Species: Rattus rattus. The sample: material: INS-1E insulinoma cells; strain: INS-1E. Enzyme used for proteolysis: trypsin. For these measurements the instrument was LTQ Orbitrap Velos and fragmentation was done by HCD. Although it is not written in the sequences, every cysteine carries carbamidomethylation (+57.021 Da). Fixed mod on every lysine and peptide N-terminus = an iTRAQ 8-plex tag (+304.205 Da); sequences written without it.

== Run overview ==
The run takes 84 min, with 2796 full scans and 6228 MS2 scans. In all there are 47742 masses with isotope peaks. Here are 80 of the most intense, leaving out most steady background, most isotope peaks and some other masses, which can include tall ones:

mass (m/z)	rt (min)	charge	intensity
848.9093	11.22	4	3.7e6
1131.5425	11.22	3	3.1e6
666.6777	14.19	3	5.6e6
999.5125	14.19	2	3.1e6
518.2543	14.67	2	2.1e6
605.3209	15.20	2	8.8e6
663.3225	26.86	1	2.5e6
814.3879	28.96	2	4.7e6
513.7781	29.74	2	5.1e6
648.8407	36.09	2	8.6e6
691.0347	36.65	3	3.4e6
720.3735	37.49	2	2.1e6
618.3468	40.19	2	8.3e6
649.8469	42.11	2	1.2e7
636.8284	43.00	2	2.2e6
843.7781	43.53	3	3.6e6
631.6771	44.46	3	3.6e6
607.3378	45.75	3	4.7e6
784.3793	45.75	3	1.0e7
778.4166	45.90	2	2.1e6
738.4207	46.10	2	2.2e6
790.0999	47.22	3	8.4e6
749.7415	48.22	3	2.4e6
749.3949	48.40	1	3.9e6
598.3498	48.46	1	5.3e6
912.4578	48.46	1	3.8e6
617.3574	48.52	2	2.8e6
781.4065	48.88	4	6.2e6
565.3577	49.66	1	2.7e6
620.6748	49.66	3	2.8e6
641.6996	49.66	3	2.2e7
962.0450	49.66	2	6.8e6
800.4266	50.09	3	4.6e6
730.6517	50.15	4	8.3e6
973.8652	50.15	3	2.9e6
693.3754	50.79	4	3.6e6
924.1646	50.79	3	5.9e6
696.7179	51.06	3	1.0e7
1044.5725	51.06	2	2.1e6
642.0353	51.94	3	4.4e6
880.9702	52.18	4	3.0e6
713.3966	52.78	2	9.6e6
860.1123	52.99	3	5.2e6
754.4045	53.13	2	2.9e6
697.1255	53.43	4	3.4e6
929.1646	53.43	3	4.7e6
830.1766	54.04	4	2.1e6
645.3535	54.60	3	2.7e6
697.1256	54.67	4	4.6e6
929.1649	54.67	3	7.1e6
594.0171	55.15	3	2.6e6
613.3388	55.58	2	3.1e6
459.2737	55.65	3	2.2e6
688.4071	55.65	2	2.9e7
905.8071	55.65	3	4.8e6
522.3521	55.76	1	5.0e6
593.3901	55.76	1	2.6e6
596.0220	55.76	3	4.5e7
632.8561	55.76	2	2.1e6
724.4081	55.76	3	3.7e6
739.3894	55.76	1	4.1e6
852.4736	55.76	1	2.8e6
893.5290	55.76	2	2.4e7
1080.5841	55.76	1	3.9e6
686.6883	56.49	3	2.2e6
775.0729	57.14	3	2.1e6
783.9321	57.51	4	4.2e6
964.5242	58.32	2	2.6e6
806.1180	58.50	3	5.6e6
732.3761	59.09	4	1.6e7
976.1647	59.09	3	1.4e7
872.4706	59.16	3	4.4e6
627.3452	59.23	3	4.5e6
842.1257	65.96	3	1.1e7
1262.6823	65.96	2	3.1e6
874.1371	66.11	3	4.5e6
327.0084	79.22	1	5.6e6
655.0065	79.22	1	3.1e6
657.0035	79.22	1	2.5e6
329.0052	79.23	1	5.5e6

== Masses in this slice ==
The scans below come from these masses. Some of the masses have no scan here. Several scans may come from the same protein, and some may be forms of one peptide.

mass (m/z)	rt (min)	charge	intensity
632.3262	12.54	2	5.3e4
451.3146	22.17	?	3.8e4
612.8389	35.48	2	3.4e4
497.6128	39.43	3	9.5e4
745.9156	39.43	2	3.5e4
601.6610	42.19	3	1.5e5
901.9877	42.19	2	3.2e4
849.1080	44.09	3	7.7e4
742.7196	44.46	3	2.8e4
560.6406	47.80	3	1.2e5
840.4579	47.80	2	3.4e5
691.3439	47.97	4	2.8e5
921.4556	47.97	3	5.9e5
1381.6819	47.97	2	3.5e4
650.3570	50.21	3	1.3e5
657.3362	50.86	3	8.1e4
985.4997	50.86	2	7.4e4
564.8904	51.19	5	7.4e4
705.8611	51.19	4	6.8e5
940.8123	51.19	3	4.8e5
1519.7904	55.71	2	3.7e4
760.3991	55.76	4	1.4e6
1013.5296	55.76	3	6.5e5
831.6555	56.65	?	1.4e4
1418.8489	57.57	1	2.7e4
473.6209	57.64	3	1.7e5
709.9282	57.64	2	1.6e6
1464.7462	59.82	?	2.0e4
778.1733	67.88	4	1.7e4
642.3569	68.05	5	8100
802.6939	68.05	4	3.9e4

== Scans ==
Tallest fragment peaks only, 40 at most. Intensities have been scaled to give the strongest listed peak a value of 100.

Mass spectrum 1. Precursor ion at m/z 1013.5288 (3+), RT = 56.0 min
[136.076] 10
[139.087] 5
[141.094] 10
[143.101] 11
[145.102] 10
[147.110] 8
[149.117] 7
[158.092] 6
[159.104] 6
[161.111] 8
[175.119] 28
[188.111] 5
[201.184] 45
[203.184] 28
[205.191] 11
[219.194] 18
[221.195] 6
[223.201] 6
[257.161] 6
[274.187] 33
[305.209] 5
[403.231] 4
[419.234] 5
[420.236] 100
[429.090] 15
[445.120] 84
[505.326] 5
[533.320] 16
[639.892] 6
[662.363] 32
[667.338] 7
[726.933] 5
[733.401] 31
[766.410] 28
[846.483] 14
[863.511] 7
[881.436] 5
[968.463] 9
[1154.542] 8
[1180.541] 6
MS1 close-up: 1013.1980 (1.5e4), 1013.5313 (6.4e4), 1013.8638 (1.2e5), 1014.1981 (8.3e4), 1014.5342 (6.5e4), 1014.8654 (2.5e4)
Annotated peaks: 175.119: y1 +R | 274.187: y2 +V | 403.231: y3 +E | 667.338: y5 +YT | 766.410: y6 +V | 881.436: y7 +D | 968.463: y8 +S | 420.236: b1 +D | 533.320: b2 +I | 662.363: b3 +E | 733.401: b4 +A | 846.483: b5 +L | 639.892: b6^2 +K | 726.933: b8^2 +SS | 158.092: y1-NH3 | 257.161: y2-NH3 | 1180.541: y10-CH4SO | 505.326: a2 | 136.076: Imm-Y | 305.209: intact tag
Match: DIEALKSSLQTM(+15.99)ESDVYTEVR
Match confidence: 99%
Other contenders: nothing close

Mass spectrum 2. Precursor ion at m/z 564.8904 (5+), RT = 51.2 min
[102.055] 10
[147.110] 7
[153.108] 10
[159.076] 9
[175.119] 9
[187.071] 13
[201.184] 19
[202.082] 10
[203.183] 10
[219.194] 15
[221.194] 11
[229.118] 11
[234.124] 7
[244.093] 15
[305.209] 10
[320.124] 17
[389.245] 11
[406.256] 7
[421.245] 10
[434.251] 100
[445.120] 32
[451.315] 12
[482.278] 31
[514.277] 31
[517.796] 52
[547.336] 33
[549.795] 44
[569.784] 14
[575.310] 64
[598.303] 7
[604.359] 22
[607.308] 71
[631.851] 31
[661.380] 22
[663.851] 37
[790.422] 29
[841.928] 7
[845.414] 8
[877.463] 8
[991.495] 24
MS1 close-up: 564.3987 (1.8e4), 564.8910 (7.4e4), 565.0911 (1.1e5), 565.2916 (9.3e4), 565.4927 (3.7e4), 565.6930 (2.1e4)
Annotated peaks: 175.119: y1 +R | 421.245: y4^2 +SM(+15.99)K | 514.277: y6^2 +GE | 549.795: y7^2 +A | 607.308: y8^2 +D | 663.851: y9^2 +L | 841.928: y13^2 | 434.251: b1 +E | 547.336: b2 +L | 604.359: b3 +G | 661.380: b4 +G | 790.422: b5 +E | 991.495: b7 +SN | 389.245: y4-CH4SO^2 | 482.278: y6-CH4SO^2 | 517.796: y7-CH4SO^2 | 575.310: y8-CH4SO^2 | 598.303: y8-H2O^2 | 631.851: y9-CH4SO^2 | 406.256: a1 | 159.076: internal GE-CO | 187.071: internal GE | 202.082: internal SN | 229.118: internal LD | 244.093: internal GGE | 320.124: internal FGD | 102.055: Imm-E | 305.209: intact tag
Match: ELGGESNFGDALLDAGESM(+15.99)KR
Match confidence: 99%
Other contenders: nothing close

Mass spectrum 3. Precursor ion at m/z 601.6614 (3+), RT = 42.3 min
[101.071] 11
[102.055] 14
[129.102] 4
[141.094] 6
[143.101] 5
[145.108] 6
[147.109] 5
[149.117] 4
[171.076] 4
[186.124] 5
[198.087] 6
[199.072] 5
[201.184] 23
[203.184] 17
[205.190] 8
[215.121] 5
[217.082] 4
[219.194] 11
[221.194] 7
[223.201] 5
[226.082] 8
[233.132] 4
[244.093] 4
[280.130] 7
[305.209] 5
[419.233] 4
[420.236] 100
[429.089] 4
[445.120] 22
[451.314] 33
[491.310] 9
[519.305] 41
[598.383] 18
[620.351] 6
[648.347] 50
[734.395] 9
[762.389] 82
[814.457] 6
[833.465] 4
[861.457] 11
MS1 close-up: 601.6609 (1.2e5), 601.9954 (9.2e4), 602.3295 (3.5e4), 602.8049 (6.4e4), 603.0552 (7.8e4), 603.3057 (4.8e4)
Annotated peaks: 451.314: y1 +K | 598.383: y2 +F | 814.457: y4 +SE | 420.236: b1 +D | 519.305: b2 +V | 648.347: b3 +E | 762.389: b4 +N | 861.457: b5 +V | 491.310: a2 | 620.351: a3 | 734.395: a4 | 833.465: a5 | 199.072: internal SE-H2O | 217.082: internal SE | 226.082: internal EN-H2O | 244.093: internal EN | 101.071: Imm-Q | 102.055: Imm-E | 305.209: intact tag
Match: DVENVQSEFK
Match confidence: 99%
Other contenders: nothing close

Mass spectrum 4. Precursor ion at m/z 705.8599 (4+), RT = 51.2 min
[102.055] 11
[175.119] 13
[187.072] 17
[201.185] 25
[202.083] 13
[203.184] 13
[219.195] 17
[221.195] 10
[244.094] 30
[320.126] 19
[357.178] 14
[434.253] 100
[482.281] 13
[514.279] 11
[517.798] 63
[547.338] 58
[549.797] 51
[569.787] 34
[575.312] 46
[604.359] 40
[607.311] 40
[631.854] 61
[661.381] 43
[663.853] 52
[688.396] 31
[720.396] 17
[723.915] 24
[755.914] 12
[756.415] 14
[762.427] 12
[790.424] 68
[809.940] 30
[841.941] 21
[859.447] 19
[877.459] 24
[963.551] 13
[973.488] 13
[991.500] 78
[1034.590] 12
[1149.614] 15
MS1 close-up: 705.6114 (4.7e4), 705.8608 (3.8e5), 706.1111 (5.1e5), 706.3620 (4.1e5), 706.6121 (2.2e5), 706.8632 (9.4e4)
The same neutral mass as scan 2, in a different charge state and at about the same time. Recurring here: that scan's b5, b7, y1, y6^2, y7^2, y8^2, y9^2 and y13^2.
Annotated peaks: 175.119: y1 +R | 514.279: y6^2 | 549.797: y7^2 +A | 607.311: y8^2 +D | 663.853: y9^2 +L | 720.396: y10^2 +L | 755.914: y11^2 +A | 841.941: y13^2 +GD | 434.253: b1 +E | 547.338: b2 +L | 604.359: b3 +G | 661.381: b4 +G | 790.424: b5 +E | 877.459: b6 +S | 991.500: b7 +N | 963.551: y6-CH4SO | 482.281: y6-CH4SO^2 | 1034.590: y7-CH4SO | 517.798: y7-CH4SO^2 | 1149.614: y8-CH4SO | 575.312: y8-CH4SO^2 | 631.854: y9-CH4SO^2 | 688.396: y10-CH4SO^2 | 723.915: y11-CH4SO^2 | 809.940: y13-CH4SO^2 | 859.447: b6-H2O | 973.488: b7-H2O | 762.427: a5 | 187.072: internal GE | 202.083: internal SN | 244.094: internal GGE | 320.126: internal FGD | 357.178: internal LGGE | 102.055: Imm-E | 756.415: y11^2 13C
Match: ELGGESNFGDALLDAGESM(+15.99)KR
Match confidence: 99%
Other contenders: nothing close

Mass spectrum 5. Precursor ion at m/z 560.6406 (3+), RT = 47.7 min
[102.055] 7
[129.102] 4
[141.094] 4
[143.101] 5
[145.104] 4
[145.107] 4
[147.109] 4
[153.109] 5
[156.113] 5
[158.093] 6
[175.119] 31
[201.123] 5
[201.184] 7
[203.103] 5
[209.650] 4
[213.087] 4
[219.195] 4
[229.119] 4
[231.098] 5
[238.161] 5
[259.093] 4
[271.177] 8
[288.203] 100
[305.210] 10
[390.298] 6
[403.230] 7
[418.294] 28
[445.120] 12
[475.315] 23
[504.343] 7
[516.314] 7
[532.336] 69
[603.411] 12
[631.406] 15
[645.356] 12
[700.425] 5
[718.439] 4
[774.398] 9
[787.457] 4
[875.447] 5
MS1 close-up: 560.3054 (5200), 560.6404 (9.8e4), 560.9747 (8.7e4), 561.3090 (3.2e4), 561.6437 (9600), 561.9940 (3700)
Annotated peaks: 175.119: y1 +R | 288.203: y2 +I | 403.230: y3 +D | 516.314: y4 +L | 645.356: y5 +E | 774.398: y6 +E | 875.447: y7 +T | 418.294: b1 +L | 475.315: b2 +G | 532.336: b3 +G | 631.406: b4 +V | 718.439: b5 +S | 158.093: y1-NH3 | 271.177: y2-NH3 | 700.425: b5-H2O | 787.457: b6-H2O | 390.298: a1 | 504.343: a3 | 603.411: a4 | 201.123: internal LD-CO | 203.103: internal TE-CO | 213.087: internal TE-H2O | 229.119: internal LD | 231.098: internal TE | 259.093: internal EE | 102.055: Imm-E | 305.210: intact tag
Match: LGGVSSTEELDIR
Match confidence: 99%
Other contenders: nothing close

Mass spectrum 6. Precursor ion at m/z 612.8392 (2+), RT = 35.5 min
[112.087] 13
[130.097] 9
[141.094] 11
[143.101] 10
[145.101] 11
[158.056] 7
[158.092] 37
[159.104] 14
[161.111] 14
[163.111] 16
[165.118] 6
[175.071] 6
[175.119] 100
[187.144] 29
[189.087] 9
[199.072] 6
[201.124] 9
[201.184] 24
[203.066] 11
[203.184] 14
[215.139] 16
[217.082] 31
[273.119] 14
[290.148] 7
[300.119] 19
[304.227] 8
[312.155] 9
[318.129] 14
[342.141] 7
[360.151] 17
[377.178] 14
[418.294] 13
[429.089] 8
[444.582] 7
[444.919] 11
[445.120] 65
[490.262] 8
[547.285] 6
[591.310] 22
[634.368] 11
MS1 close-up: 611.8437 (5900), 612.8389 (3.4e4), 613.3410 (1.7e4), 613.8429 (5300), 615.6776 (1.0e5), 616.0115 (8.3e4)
Annotated peaks: 175.119: y1 +R | 290.148: y2 +D | 377.178: y3 +S | 490.262: y4 +I | 591.310: y5 +T | 418.294: b1 +I | 634.368: b3 +TD | 158.092: y1-NH3 | 273.119: y2-NH3 | 360.151: y3-NH3 | 300.119: internal TDT-H2O | 318.129: internal TDT | 112.087: Imm-R-NH3
Match: ITDTISDR
Match confidence: 99%
Other contenders: nothing close

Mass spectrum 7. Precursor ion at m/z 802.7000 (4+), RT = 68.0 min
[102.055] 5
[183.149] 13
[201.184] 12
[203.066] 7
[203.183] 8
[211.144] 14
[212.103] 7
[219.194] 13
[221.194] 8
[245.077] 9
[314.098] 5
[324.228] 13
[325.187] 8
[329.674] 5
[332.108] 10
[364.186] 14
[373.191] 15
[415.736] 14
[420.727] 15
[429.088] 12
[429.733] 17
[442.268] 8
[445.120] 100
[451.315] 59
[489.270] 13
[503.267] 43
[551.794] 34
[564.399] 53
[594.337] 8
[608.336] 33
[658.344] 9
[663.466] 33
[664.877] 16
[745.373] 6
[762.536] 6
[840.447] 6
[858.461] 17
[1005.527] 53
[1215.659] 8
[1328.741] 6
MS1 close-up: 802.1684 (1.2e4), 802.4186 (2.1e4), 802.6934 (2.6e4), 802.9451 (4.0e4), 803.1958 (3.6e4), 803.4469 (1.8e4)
Annotated peaks: 451.315: y1 +K | 564.399: y2 +L | 663.466: y3 +V | 762.536: y4 +V | 442.268: b1 +H | 658.344: b3 +TD | 329.674: b3^2 | 745.373: b4 +S | 373.191: b4^2 | 858.461: b5 +L | 429.733: b5^2 | 1005.527: b6 +F | 503.267: b6^2 | 551.794: b7^2 +P | 1215.659: b8 +I | 608.336: b8^2 | 1328.741: b9 +L | 664.877: b9^2 | 364.186: b4-H2O^2 | 840.447: b5-H2O | 420.727: b5-H2O^2 | 183.149: internal PI-CO | 203.066: internal DS | 211.144: internal PI | 245.077: internal DE | 314.098: internal SDE-H2O | 324.228: internal PIL | 332.108: internal SDE | 102.055: Imm-E
Match: HTDSLFPILLQTLSDESDEVVLK
Match confidence: 90%
Other contenders: nothing close

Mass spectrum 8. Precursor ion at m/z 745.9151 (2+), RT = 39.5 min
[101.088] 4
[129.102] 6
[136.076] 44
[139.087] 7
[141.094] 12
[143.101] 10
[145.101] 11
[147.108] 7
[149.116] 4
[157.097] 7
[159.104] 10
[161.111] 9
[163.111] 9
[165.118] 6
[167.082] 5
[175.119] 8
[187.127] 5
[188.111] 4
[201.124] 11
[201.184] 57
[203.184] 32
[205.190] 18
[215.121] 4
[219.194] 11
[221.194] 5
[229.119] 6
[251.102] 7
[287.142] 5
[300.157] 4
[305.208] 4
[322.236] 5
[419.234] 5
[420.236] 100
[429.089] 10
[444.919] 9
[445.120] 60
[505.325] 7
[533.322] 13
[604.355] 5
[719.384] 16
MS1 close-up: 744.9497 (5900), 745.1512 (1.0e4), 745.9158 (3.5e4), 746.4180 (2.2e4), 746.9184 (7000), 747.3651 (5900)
Annotated peaks: 420.236: b1 +D | 533.322: b2 +L | 604.355: b3 +A | 719.384: b4 +D | 505.325: a2 | 300.157: internal LAD | 136.076: Imm-Y | 305.208: intact tag
Match: DLADYASK
Match confidence: 98%
Other contenders: nothing close

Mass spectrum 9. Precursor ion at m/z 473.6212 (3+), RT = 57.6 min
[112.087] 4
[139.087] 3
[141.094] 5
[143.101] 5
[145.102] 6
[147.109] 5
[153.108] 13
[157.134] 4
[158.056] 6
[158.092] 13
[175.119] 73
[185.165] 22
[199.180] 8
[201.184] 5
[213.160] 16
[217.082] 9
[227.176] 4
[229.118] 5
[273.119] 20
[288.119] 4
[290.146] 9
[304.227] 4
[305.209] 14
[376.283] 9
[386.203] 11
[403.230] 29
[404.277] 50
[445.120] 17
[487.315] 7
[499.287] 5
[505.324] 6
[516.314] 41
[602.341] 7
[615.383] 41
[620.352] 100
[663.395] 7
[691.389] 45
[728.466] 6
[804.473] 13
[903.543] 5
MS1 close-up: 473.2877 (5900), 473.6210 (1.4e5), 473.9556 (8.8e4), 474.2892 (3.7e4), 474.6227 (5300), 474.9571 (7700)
Annotated peaks: 175.119: y1 +R | 290.146: y2 +D | 403.230: y3 +L | 516.314: y4 +L | 615.383: y5 +V | 728.466: y6 +I | 404.277: b1 +V | 505.324: b2 +T | 620.352: b3 +D | 691.389: b4 +A | 804.473: b5 +I | 903.543: b6 +V | 158.092: y1-NH3 | 273.119: y2-NH3 | 386.203: y3-NH3 | 499.287: y4-NH3 | 487.315: b2-H2O | 602.341: b3-H2O | 376.283: a1 | 663.395: a4 | 185.165: internal IV-CO | 199.180: internal LL-CO | 213.160: internal IV | 217.082: internal TD | 227.176: internal LL | 229.118: internal LD | 288.119: internal TDA | 112.087: Imm-R-NH3 | 305.209: intact tag
Match: VTDAIVLLDR
Match confidence: 99%
Other contenders: nothing close

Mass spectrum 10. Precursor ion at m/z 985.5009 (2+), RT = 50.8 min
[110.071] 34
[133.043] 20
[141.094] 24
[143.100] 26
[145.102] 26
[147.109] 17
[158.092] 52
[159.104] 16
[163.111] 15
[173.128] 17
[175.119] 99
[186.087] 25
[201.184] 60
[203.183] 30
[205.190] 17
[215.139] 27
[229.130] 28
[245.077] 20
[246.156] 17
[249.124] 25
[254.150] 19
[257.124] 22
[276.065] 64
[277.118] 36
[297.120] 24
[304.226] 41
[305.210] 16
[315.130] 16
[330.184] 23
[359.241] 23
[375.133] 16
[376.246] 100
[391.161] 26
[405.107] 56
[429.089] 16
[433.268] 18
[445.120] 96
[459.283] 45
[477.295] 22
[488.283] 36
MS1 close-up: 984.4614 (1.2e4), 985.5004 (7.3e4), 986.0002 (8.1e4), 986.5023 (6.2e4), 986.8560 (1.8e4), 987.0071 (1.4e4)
Annotated peaks: 175.119: y1 +R | 246.156: y2 +A | 359.241: y3 +I | 488.283: y4 +E | 376.246: b1 +A | 477.295: b2 +T | 158.092: y1-NH3 | 229.130: y2-NH3 | 459.283: b2-H2O | 257.124: internal NAA | 297.120: internal ENA-H2O | 315.130: internal ENA | 375.133: internal VCD | 391.161: internal FEN | 405.107: internal CDE | 133.043: Imm-C(cam) | 305.210: intact tag
Match: ATVFENAAVCDEIAR
Match confidence: 90%
Other contenders: nothing close

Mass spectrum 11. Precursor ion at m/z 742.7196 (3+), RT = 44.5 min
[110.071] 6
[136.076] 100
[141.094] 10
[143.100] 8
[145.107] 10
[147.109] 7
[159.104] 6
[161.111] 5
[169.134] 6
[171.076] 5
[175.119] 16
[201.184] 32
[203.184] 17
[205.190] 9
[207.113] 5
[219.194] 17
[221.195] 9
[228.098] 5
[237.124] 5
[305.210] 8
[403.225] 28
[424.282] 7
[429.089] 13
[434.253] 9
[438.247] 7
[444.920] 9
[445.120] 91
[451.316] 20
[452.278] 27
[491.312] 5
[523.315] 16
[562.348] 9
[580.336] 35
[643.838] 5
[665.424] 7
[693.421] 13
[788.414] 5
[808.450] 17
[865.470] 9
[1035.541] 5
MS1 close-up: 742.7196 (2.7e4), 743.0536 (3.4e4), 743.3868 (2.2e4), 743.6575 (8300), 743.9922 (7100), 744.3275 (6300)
Annotated peaks: 451.316: y1 +K | 452.278: b1 +F | 523.315: b2 +A | 580.336: b3 +G | 693.421: b4 +I | 808.450: b5 +D | 865.470: b6 +G | 1035.541: b8-H2O | 424.282: a1 | 665.424: a4 | 136.076: Imm-Y | 305.210: intact tag
Match: FAGIDGTSTYASGDQK
Match confidence: 90%
Other contenders: nothing close

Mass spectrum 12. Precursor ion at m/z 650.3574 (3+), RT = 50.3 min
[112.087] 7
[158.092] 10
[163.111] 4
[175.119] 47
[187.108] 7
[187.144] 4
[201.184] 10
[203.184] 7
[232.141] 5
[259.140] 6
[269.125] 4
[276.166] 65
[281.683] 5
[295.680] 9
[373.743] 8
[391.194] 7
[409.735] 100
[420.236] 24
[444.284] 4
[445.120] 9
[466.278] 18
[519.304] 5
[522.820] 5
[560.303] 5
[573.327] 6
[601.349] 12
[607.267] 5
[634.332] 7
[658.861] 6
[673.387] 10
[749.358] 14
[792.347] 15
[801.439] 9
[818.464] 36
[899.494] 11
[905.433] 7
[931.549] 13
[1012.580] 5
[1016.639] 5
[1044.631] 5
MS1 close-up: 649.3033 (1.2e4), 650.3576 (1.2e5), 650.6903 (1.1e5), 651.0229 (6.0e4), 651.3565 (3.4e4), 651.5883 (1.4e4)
Annotated peaks: 175.119: y1 +R | 276.166: y2 +T | 391.194: y3 +D | 607.267: y5 +TD | 792.347: y7 +GQ | 905.433: y8 +L | 295.680: b2^2 +RE | 818.464: b4 +ID | 409.735: b4^2 | 931.549: b5 +L | 466.278: b5^2 | 1044.631: b6 +L | 522.820: b6^2 | 158.092: y1-NH3 | 259.140: y2-NH3 | 573.327: b2-NH3 | 801.439: b4-NH3 | 1016.639: a6 | 112.087: Imm-R-NH3
Match: REIDLLLGQTDDTR
Match confidence: 99%
Other contenders: nothing close

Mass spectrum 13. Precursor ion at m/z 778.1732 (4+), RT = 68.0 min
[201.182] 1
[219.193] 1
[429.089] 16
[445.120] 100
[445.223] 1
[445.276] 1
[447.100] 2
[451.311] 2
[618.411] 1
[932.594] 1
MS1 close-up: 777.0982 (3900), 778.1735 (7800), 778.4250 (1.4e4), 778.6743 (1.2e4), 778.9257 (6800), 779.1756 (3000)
Annotated peaks: no ion series assigned
Match: no peptide assigned

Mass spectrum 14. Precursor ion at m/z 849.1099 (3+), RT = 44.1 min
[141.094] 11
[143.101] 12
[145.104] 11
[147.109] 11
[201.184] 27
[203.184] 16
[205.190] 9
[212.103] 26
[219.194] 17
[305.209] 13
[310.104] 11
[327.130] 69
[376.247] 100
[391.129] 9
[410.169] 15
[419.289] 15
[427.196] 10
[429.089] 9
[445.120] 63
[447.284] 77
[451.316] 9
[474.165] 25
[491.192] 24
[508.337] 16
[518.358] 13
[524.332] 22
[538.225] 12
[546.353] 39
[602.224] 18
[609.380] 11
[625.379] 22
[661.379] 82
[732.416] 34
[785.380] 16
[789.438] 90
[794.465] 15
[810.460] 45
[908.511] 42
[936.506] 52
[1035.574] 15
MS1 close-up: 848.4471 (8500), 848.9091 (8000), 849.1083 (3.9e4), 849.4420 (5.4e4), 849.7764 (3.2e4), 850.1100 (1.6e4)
Annotated peaks: no ion series assigned
Match: unassigned

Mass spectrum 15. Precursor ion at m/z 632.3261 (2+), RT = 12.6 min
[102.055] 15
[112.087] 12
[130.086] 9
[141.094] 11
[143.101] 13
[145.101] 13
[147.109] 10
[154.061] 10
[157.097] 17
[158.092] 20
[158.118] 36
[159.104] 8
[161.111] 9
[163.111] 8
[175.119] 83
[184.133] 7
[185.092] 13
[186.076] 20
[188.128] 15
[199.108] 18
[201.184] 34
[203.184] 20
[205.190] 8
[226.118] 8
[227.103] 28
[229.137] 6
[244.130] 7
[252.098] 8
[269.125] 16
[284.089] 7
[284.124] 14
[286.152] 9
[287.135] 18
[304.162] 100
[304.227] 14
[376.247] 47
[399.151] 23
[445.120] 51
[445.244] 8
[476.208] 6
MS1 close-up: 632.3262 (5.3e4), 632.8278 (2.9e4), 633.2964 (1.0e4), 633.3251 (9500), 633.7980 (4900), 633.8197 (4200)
Annotated peaks: 175.119: y1 +R | 304.162: y2 +E | 476.208: y4 +GD | 376.247: b1 +A | 158.092: y1-NH3 | 286.152: y2-H2O | 287.135: y2-NH3 | 284.124: internal PEG | 399.151: internal PEGD | 102.055: Imm-E | 112.087: Imm-R-NH3
Match: AVSPEGDER
Match confidence: 99%
Other contenders: nothing close

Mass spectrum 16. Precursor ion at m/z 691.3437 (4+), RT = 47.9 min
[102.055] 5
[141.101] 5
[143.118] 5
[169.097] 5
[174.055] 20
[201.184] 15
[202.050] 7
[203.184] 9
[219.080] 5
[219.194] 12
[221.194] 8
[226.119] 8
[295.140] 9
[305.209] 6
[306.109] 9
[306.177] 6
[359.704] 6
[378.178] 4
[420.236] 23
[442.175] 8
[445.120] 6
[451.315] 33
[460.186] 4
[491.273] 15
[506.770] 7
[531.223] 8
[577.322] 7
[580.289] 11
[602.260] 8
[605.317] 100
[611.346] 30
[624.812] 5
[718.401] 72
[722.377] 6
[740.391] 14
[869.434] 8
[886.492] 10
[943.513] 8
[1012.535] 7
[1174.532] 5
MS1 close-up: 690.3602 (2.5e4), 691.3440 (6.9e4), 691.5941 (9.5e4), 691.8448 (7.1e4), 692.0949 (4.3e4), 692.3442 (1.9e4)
Annotated peaks: 451.315: y1 +K | 611.346: y2 +C | 306.177: y2^2 | 740.391: y3 +E | 869.434: y4 +E | 1174.532: y6 +SW(+31.99) | 420.236: b1 +D | 491.273: b2 +A | 605.317: b3 +N | 718.401: b4 +L | 886.492: b6 +PA | 943.513: b7 +G | 722.377: y3-H2O | 1012.535: b8-H2O | 577.322: a3 | 141.101: internal PA-CO | 169.097: internal PA | 219.080: internal M(+15.99)A | 226.119: internal PAG | 306.109: internal SW(+31.99) | 460.186: internal PAGSM(+15.99) | 531.223: internal PAGSM(+15.99)A | 102.055: Imm-E | 305.209: intact tag
Match: DANLPAGSM(+15.99)AAVGLSW(+31.99)EECK
Match confidence: 85%
Other contenders: none of these, probability 15%

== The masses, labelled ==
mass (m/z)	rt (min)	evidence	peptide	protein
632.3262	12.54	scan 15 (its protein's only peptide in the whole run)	AVSPEGDER	Arhgap32 (rests on one peptide)
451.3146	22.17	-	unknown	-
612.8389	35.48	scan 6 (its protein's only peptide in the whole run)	ITDTISDR	Zdhhc23 (rests on one peptide)
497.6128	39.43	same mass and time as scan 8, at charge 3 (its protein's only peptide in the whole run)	DLADYASK	Ube4a (rests on one peptide)
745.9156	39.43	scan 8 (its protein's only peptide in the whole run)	DLADYASK	Ube4a (rests on one peptide)
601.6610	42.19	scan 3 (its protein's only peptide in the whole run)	DVENVQSEFK	Trim5 (rests on one peptide)
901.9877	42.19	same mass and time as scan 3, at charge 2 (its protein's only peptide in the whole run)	DVENVQSEFK	Trim5 (rests on one peptide)
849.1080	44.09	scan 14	unknown	-
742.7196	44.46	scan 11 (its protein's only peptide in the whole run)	FAGIDGTSTYASGDQK	Tgfb2 (rests on one peptide)
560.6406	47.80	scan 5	LGGVSSTEELDIR	Rnf20
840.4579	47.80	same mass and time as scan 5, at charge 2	LGGVSSTEELDIR	Rnf20
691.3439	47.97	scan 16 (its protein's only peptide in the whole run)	DANLPAGSM(+15.99)AAVGLSW(+31.99)EECK	Fasn (rests on one peptide)
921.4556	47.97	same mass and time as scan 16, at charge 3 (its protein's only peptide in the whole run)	DANLPAGSM(+15.99)AAVGLSW(+31.99)EECK	Fasn (rests on one peptide)
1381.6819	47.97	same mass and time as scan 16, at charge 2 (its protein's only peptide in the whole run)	DANLPAGSM(+15.99)AAVGLSW(+31.99)EECK	Fasn (rests on one peptide)
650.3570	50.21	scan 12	REIDLLLGQTDDTR	Snrnp200
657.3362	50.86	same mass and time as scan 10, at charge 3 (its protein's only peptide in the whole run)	ATVFENAAVCDEIAR	Tbrg1 (rests on one peptide)
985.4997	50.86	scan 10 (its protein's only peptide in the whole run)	ATVFENAAVCDEIAR	Tbrg1 (rests on one peptide)
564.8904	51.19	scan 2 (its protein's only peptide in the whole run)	ELGGESNFGDALLDAGESM(+15.99)KR	Sh3gl1 (rests on one peptide)
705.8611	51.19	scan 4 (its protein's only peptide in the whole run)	ELGGESNFGDALLDAGESM(+15.99)KR	Sh3gl1 (rests on one peptide)
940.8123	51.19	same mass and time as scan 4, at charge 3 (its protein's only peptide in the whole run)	ELGGESNFGDALLDAGESM(+15.99)KR	Sh3gl1 (rests on one peptide)
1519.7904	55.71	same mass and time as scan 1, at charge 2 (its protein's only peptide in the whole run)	DIEALKSSLQTM(+15.99)ESDVYTEVR	Ckap4 (rests on one peptide)
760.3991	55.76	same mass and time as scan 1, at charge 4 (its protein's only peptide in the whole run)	DIEALKSSLQTM(+15.99)ESDVYTEVR	Ckap4 (rests on one peptide)
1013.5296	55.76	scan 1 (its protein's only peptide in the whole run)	DIEALKSSLQTM(+15.99)ESDVYTEVR	Ckap4 (rests on one peptide)
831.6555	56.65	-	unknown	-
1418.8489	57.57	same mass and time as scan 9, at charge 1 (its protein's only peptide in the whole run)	VTDAIVLLDR	Umps (rests on one peptide)
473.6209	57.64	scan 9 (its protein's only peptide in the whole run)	VTDAIVLLDR	Umps (rests on one peptide)
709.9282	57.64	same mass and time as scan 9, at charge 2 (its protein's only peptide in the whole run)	VTDAIVLLDR	Umps (rests on one peptide)
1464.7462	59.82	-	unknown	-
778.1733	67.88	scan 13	unknown	-
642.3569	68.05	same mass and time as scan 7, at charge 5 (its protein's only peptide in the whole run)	HTDSLFPILLQTLSDESDEVVLK	Vac14 (rests on one peptide)
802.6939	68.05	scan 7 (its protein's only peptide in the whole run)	HTDSLFPILLQTLSDESDEVVLK	Vac14 (rests on one peptide)